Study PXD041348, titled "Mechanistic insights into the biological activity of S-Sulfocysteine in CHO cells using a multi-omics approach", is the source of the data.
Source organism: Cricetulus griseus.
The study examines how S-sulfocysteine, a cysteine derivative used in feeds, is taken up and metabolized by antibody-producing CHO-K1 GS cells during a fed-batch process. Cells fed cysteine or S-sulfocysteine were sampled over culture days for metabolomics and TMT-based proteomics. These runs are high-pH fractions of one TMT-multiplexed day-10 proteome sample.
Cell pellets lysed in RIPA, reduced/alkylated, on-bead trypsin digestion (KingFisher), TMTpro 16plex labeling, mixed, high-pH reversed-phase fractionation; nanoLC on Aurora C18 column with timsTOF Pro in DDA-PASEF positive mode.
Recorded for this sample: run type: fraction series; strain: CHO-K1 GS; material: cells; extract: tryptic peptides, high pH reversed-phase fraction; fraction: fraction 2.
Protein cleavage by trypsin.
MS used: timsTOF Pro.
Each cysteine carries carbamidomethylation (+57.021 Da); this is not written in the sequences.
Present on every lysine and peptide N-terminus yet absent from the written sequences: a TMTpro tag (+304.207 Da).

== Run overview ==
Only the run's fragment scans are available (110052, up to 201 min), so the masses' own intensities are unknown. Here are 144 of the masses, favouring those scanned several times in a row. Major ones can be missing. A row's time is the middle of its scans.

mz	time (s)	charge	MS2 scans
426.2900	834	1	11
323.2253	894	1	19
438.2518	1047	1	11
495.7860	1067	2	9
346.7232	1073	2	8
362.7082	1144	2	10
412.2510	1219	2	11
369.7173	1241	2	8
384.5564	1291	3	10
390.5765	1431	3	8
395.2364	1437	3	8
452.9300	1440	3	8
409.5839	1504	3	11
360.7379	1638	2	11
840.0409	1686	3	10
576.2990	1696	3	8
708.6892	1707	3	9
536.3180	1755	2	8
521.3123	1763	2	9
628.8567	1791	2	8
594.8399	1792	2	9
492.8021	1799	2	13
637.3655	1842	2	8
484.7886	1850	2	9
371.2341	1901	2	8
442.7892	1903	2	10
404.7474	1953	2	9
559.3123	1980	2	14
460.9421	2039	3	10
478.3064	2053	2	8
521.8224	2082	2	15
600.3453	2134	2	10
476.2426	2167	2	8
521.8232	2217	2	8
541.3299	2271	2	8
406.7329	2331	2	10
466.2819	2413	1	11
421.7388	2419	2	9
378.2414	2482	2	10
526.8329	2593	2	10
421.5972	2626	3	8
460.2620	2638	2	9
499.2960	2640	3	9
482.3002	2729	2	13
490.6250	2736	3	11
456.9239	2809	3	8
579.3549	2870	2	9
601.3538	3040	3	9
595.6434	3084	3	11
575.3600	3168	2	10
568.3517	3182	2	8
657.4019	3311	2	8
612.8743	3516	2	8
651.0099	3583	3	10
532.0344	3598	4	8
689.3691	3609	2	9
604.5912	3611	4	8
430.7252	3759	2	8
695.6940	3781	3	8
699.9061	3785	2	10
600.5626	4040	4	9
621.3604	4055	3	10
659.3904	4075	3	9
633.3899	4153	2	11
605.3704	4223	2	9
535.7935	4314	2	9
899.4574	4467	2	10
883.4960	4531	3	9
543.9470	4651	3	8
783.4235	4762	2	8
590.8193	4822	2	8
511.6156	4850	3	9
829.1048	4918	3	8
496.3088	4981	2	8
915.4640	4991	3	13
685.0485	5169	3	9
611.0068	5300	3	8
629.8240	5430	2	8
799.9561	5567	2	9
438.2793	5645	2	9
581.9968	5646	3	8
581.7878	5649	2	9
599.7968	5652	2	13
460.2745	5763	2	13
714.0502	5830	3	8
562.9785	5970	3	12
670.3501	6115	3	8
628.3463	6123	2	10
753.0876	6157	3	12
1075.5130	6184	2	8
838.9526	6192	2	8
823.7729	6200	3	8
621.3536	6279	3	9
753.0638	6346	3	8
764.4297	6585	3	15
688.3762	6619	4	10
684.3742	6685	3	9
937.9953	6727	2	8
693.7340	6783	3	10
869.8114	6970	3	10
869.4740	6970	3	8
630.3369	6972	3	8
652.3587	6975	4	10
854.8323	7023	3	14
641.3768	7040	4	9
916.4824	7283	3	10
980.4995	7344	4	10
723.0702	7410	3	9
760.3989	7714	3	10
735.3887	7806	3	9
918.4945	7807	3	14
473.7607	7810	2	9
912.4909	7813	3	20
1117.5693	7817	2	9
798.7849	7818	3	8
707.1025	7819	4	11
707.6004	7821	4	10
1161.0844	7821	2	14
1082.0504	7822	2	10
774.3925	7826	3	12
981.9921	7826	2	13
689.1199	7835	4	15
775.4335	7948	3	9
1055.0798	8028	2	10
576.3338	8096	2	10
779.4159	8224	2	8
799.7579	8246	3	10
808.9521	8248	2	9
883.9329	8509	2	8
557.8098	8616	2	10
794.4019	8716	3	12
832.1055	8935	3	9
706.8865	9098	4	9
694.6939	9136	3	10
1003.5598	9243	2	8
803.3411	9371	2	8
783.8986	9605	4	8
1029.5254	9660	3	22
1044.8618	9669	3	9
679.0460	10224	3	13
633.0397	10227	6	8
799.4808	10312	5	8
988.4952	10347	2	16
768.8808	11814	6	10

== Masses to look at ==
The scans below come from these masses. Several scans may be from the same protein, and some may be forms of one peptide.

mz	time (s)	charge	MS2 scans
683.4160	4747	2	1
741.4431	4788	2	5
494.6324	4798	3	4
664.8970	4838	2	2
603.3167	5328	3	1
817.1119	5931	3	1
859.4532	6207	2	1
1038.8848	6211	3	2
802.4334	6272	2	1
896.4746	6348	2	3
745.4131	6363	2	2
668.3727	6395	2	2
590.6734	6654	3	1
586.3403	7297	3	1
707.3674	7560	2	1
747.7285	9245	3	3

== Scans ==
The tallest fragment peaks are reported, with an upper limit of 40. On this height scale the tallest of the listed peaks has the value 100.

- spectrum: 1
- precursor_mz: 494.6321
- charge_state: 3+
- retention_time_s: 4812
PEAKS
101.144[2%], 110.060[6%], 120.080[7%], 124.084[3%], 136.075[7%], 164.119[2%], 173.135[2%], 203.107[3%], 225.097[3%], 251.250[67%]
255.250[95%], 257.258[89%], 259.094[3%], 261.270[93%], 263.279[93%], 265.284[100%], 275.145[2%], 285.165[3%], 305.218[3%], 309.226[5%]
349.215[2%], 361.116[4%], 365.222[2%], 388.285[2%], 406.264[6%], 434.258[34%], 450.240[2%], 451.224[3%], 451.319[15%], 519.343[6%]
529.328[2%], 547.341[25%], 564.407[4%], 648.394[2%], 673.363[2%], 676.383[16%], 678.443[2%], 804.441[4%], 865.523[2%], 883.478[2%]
Assigned peaks: y1 +K = 451.319 | y2 +I = 564.407 | y3 +N = 678.443 | b1 +E = 434.258 | b2 +L = 547.341 | b3 +E = 676.383 | b4 +Q = 804.441 | b2-H2O = 529.328 | a1 = 406.264 | a2 = 519.343 | a3 = 648.394
Proposed sequence: ELEQNIK (near certain)

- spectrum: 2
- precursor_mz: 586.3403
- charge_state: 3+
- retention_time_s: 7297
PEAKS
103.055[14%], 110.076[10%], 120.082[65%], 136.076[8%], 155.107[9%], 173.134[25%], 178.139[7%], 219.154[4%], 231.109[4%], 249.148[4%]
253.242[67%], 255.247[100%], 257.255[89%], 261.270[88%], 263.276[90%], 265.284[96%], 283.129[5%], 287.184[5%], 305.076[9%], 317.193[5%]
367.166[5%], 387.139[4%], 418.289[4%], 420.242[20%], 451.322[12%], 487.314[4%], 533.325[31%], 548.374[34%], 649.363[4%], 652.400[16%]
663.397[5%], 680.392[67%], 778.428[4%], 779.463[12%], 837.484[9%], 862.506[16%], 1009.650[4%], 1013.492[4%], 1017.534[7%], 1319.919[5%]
Assigned peaks: y1 +K = 451.322 | y2 +P = 548.374 | y3 +D = 663.397 | y4 +D = 778.428 | b1 +D = 420.242 | b2 +L = 533.325 | b3 +F = 680.392 | b4 +V = 779.463 | b5-H2O = 862.506 | a3 = 652.400 | immonium F = 120.082
Proposed sequence: DLFVTVDDPK (near certain)

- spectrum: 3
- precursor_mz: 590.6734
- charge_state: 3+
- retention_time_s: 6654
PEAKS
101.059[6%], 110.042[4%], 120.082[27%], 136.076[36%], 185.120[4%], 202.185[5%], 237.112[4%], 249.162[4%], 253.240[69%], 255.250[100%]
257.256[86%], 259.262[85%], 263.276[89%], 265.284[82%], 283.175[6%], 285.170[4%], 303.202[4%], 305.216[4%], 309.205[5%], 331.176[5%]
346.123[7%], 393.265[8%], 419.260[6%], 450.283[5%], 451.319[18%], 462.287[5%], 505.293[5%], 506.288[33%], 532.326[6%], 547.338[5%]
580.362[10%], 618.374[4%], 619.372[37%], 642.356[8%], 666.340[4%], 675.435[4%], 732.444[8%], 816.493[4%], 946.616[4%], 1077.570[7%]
Assigned peaks: y1 +K = 451.319 | y2 +E = 580.362 | b1 +N = 419.260 | b2 +S = 506.288 | b3 +L = 619.372 | b7 = 1077.570 | y3-H2O = 675.435 | cleaved tag = 305.216
Proposed sequence: NSLLTEDLEK (very likely)

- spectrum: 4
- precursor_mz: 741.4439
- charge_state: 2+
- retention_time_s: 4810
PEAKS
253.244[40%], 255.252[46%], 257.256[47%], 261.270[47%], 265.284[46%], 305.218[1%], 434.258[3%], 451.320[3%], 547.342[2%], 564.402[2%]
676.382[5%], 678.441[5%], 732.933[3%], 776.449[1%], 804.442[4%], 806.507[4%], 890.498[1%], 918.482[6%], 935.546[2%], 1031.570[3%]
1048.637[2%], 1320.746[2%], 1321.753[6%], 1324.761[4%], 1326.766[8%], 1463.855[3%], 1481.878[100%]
The same neutral mass as scan 1, at another charge and at about the same time. The peaks in common include that scan's b1, b2, b3, b4, y1, y2 and y3.
Assigned peaks: y1 +K = 451.320 | y2 +I = 564.402 | y3 +N = 678.441 | y4 +Q = 806.507 | y5 +E = 935.546 | y6 +L = 1048.637 | b1 +E = 434.258 | b2 +L = 547.342 | b3 +E = 676.382 | b4 +Q = 804.442 | b5 +N = 918.482 | b6 +I = 1031.570 | a4 = 776.449 | parent-NH3^2+ = 732.933 | parent = 1481.878
Proposed sequence: ELEQNIK (very likely)

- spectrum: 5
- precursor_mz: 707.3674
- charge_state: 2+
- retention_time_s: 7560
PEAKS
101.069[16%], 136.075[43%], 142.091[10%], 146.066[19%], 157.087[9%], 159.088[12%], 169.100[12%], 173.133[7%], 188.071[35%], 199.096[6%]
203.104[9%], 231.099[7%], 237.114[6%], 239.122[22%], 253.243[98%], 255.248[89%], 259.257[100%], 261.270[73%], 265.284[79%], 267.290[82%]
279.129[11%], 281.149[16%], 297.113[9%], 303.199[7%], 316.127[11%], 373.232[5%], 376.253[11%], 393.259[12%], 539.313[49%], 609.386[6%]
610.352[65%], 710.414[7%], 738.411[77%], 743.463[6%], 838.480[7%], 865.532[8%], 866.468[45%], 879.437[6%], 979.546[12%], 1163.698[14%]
Assigned peaks: b1 +A = 376.253 | b2 +Y = 539.313 | b3 +A = 610.352 | b4 +Q = 738.411 | b5 +Q = 866.468 | b6 +L = 979.546 | y2-H2O = 316.127 | a4 = 710.414 | immonium Y = 136.075
Proposed sequence: AYAQQLTEW (near certain)

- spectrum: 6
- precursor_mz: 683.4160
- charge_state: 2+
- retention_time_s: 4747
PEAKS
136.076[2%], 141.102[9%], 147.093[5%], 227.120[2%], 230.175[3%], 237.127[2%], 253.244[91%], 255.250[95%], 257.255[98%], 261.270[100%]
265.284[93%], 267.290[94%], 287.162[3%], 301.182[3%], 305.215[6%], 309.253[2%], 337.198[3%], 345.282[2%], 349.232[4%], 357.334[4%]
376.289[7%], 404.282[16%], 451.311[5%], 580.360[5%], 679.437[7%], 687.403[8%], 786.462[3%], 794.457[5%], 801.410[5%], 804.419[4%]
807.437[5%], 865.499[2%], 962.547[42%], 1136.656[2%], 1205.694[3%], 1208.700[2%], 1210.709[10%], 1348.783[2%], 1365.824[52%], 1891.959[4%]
Assigned peaks: y1 +K = 451.311 | y2 +E = 580.360 | y3 +V = 679.437 | y4 +D = 794.457 | y5 +A = 865.499 | y6 +P = 962.547 | b1 +V = 404.282 | b4 +PAD = 687.403 | b5 +V = 786.462 | a1 = 376.289 | parent = 1365.824 | cleaved tag = 305.215
Proposed sequence: VPADVEK (very likely)

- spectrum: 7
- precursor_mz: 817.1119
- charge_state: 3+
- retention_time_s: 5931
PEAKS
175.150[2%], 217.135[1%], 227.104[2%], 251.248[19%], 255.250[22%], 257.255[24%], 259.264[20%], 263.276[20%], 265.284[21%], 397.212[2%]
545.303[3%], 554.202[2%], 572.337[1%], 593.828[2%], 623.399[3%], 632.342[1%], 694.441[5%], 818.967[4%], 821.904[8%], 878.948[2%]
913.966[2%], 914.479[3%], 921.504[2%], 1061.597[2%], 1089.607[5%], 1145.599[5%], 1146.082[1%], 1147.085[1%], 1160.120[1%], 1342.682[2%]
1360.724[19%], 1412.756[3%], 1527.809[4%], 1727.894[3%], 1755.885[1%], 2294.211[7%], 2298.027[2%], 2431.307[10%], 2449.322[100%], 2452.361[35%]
Assigned peaks: y3 +TAK = 623.399 | y4 +A = 694.441 | y9^2+ = 632.342 | y10 +P = 1360.724 | b5 = 921.504 | b7 +PA = 1089.607 | b7^2+ = 545.303 | b8^2+ +P = 593.828 | b10 +PE = 1412.756 | b12^2+ +DD = 821.904 | b13 +I = 1755.885 | b14^2+ +A = 913.966 | a13 = 1727.894 | parent = 2449.322
Proposed sequence: RSEPFPAPPEDDIATAK (very likely)

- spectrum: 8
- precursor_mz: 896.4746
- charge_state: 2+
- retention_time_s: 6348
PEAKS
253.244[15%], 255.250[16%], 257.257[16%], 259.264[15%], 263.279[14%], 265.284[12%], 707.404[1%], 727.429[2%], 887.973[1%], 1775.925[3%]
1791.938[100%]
Assigned peaks: y3 +FEK = 727.429 | b4 = 707.404 | parent-NH3^2+ = 887.973 | parent = 1791.938
Proposed sequence: ASLMNEDFEK (toss-up)

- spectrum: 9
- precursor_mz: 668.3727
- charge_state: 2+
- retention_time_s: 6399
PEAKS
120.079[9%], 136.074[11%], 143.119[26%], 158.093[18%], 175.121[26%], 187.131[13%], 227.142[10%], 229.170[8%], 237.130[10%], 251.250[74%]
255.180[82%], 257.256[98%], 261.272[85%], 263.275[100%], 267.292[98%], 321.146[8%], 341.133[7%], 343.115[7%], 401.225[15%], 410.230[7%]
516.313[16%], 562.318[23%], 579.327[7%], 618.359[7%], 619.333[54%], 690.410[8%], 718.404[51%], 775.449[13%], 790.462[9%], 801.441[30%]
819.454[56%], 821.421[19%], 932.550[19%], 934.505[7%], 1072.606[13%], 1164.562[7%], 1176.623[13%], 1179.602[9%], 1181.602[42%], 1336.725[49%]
Assigned peaks: b3 +AAD = 562.318 | b4 +G = 619.333 | b5 +V = 718.404 | b6 +T = 819.454 | b7 +L = 932.550 | b6-H2O = 801.441 | b9-H2O = 1072.606 | a5 = 690.410
Proposed sequence: AADGVTLTGIN (near certain)

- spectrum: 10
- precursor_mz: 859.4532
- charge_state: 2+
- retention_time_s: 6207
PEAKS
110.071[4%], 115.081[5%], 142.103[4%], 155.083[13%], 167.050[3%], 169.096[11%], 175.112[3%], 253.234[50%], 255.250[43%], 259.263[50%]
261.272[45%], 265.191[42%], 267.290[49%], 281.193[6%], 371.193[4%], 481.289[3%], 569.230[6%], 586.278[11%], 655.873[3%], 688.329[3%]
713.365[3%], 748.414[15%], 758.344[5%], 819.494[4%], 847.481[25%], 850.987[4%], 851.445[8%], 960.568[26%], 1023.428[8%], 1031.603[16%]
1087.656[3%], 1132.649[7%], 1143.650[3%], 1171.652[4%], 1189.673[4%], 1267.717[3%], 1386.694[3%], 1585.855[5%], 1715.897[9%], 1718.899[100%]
Assigned peaks: y8 = 758.344 | b4 = 748.414 | b5 +V = 847.481 | b6 +L = 960.568 | b7 +A = 1031.603 | b8 +T = 1132.649 | b9 +G = 1189.673 | b13 = 1585.855 | y6-NH3 = 569.230 | b9-H2O = 1171.652
Proposed sequence: LQSDVLATGPANNN (near certain)

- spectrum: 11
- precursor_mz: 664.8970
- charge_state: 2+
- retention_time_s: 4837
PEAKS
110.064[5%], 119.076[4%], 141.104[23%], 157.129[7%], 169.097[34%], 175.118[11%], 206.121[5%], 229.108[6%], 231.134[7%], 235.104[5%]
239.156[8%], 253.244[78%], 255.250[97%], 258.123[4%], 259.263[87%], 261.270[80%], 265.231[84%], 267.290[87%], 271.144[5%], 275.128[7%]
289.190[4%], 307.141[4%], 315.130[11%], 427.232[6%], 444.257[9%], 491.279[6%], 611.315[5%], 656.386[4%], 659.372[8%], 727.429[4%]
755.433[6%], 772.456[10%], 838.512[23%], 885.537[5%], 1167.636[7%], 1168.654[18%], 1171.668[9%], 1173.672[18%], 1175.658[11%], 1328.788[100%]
Assigned peaks: y1 +R = 175.118 | y4 +PAT = 444.257 | y8 = 838.512 | b2 +GE = 491.279 | b4 +PA = 659.372 | b5 +I = 772.456 | b6 +I = 885.537 | y4-NH3 = 427.232 | parent-NH3^2+ = 656.386 | parent = 1328.788
Proposed sequence: GEPAIIPATR (very likely)

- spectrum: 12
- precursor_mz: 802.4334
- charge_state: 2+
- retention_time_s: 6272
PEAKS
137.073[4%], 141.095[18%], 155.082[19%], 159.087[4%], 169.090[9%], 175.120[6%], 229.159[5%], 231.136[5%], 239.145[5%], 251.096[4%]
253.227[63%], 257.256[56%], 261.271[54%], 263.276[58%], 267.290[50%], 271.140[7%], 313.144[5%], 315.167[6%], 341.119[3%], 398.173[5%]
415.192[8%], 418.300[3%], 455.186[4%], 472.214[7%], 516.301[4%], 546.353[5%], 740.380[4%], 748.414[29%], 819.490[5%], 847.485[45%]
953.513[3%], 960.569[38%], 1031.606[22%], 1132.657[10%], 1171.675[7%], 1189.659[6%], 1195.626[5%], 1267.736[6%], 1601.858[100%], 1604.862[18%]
Relative to scan 10, the neutral mass is about 114.04 Da lighter. The peaks in common include scan 10's b4, b5, b6, b7, b8 and b9.
Assigned peaks: y4 = 415.192 | y5 +G = 472.214 | b1 +L = 418.300 | b2 +Q = 546.353 | b4 +SD = 748.414 | b5 +V = 847.485 | b6 +L = 960.569 | b7 +A = 1031.606 | b8 +T = 1132.657 | b9 +G = 1189.659 | y4-NH3 = 398.173 | y5-NH3 = 455.186 | b9-H2O = 1171.675 | a5 = 819.490
Proposed sequence: LQSDVLATGPANN (near certain)

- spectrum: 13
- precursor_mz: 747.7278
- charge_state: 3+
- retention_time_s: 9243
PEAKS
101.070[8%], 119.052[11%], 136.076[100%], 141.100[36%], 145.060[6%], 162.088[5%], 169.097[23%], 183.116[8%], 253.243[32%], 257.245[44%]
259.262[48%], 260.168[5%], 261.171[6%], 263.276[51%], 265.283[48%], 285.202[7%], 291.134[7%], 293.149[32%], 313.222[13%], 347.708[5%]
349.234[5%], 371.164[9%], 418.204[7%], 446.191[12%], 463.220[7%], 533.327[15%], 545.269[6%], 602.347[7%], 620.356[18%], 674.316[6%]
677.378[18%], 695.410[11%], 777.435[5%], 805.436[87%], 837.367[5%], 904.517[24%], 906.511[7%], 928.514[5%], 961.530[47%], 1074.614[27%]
Assigned peaks: b2 +LD = 533.327 | b3 +S = 620.356 | b4 +G = 677.378 | b5 +Q = 805.436 | b6 +V = 904.517 | b7 +G = 961.530 | b8 +L = 1074.614 | b3-H2O = 602.347 | internal-SG = 145.060 | internal-PA = 169.097 | internal-YVEA = 463.220 | internal-PANYV = 545.269 | internal-PANYVE = 674.316 | immonium Q = 101.070 | immonium Y = 136.076
Proposed sequence: LDSGQVGLYPANYVEAIQ (very likely)

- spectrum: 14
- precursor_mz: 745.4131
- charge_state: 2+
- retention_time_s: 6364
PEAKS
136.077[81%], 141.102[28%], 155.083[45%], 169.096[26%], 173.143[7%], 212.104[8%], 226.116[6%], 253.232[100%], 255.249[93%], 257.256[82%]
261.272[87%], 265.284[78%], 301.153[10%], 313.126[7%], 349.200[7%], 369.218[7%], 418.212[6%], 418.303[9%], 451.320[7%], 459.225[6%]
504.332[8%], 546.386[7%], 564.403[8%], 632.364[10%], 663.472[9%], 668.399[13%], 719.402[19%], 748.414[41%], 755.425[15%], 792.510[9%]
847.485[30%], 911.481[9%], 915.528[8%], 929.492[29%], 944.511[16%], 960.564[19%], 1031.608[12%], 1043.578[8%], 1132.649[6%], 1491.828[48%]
Relative to scan 12, this peptide measures about 114.04 Da lighter. Shared peaks include scan 12's b1, b4, b5, b6, b7 and b8. Shifted by that mass: scan 12's y4 to 301.153 (y3 here).
Assigned peaks: y3 +PAN = 301.153 | y5 +TG = 459.225 | b1 +L = 418.303 | b4 +QSD = 748.414 | b5 +V = 847.485 | b6 +L = 960.564 | b7 +A = 1031.608 | b8 +T = 1132.649
Proposed sequence: LQSDVLATGPAN (very likely)

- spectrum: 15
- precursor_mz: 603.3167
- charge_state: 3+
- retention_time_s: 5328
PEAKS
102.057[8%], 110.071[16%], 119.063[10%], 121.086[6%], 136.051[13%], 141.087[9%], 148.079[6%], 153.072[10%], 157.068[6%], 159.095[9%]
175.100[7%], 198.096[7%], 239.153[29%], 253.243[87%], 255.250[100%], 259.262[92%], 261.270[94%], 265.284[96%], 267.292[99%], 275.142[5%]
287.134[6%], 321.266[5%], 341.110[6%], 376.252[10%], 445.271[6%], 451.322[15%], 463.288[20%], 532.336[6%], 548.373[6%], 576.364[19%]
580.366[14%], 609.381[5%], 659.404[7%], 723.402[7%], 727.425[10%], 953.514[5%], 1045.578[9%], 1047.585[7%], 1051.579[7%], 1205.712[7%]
Assigned peaks: y1 +K = 451.322 | y2 +E = 580.366 | y3 +F = 727.425 | b1 +A = 376.252 | b2 +S = 463.288 | b3 +L = 576.364 | b4 +M(ox) = 723.402 | b2-H2O = 445.271 | b4-CH4SO = 659.404 | a3 = 548.373
Proposed sequence: ASLM(ox)NEDFEK (very likely)

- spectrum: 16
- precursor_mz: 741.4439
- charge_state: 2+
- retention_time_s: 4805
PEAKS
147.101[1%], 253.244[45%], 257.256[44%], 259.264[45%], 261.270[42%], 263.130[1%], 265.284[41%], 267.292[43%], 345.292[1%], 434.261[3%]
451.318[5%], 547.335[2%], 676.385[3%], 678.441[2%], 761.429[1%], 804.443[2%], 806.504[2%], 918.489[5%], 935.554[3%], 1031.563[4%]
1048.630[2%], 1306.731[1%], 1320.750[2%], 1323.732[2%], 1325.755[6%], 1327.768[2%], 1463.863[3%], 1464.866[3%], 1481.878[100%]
Same precursor as scan 4 and at about the same time. Recurring here: scan 4's b4, b5, b6, y1, y3, y4, y5 and y6.
Assigned peaks: y1 +K = 451.318 | y3 +NI = 678.441 | y4 +Q = 806.504 | y5 +E = 935.554 | y6 +L = 1048.630 | b1 +E = 434.261 | b2 +L = 547.335 | b3 +E = 676.385 | b4 +Q = 804.443 | b5 +N = 918.489 | b6 +I = 1031.563 | parent = 1481.878
Proposed sequence: ELEQNIK (very likely)

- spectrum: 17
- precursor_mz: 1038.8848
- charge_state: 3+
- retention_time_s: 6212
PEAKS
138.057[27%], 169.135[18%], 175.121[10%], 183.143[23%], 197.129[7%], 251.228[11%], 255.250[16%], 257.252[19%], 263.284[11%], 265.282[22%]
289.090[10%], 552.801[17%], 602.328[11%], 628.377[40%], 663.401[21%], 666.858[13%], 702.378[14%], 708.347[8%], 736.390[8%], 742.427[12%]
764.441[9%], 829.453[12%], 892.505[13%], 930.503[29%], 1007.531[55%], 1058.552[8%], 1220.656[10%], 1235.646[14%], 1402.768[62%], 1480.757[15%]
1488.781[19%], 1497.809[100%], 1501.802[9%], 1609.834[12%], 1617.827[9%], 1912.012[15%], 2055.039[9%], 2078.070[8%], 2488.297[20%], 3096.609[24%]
Assigned peaks: y1 +R = 175.121 | y6 = 628.377 | y7 +N = 742.427 | y8 +S = 829.453 | y9 +T = 930.503 | y10 +Q = 1058.552 | y14 = 1497.809 | y18 = 1912.012 | b4 = 663.401 | b5 +T = 764.441 | b6 +Q = 892.505 | b7 +D = 1007.531 | b11 = 1402.768 | b13 +SQ = 1617.827 | y14-NH3 = 1480.757 | internal-PV-CO = 169.135 | internal-PV = 197.129
Proposed sequence: TGTVTQDPVQASQPLTQQTSNPGVSLR (near certain)

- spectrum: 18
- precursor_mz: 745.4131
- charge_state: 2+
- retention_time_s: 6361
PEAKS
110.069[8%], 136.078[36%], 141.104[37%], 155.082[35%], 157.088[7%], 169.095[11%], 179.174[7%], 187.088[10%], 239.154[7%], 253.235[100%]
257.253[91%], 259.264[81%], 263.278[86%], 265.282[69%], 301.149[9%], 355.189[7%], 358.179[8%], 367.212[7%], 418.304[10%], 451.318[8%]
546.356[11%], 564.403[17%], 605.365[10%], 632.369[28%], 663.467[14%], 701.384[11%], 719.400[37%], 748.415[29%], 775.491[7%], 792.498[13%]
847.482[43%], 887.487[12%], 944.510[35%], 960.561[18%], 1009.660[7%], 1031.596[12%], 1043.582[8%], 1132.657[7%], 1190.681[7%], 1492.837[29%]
Same precursor as scan 14 and at about the same time. Recurring here: scan 14's b1, b4, b5, b6, b7, b8 and y3.
Assigned peaks: y3 +PAN = 301.149 | y4 +G = 358.179 | b1 +L = 418.304 | b2 +Q = 546.356 | b4 +SD = 748.415 | b5 +V = 847.482 | b6 +L = 960.561 | b7 +A = 1031.596 | b8 +T = 1132.657
Proposed sequence: LQSDVLATGPAN (very likely)

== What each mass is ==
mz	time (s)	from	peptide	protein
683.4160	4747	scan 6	VPADVEK	Snx30
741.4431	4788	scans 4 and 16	ELEQNIK	Pacsin2
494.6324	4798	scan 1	ELEQNIK	Pacsin2
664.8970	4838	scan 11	GEPAIIPATR	Katnb1
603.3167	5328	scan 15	ASLM(ox)NEDFEK	Pacsin2
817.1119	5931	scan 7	RSEPFPAPPEDDIATAK	Katnb1
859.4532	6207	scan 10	LQSDVLATGPANNN	DENN domain containing 5B (A0A8C2LXI8)
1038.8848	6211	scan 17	TGTVTQDPVQASQPLTQQTSNPGVSLR	Katnb1
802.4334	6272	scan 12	LQSDVLATGPANN	DENN domain containing 5B (A0A8C2LXI8)
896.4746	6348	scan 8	ASLMNEDFEK (uncertain)	Pacsin2, if the peptide is right
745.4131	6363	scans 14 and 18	LQSDVLATGPAN	DENN domain containing 5B (A0A8C2LXI8)
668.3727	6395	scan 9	AADGVTLTGIN	Pacsin2
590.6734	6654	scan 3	NSLLTEDLEK	a variant or close relative of Pacsin2
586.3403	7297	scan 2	DLFVTVDDPK	Snx30
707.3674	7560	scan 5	AYAQQLTEW	Pacsin2
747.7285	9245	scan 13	LDSGQVGLYPANYVEAIQ	Pacsin2

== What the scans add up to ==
- Scans 1, 3, 4, 5, 9, 13, 15 and 16: 6 peptides of Protein kinase C and casein kinase substrate in neurons 2 (Pacsin2, A0A8C2MPA4) or of its close relatives. Scan 8 may belong here too.
- Scans 2 and 6: 2 peptides of Sorting nexin-30 (Snx30, A0A8C2MR99). These scans cover residues 90-99 and 368-374 of its 437 residues.
- Scans 7, 11 and 17: 3 peptides of Katanin p80 WD40 repeat-containing subunit B1 (Katnb1, A0A8C2LKX1). These scans cover residues 308-334, 399-415 and 450-459 of its 655 residues.
- Scans 10, 12, 14 and 18: 3 peptides of DENN domain containing 5B (A0A8C2LXI8). These scans cover residues 660-673 of its 1276 residues.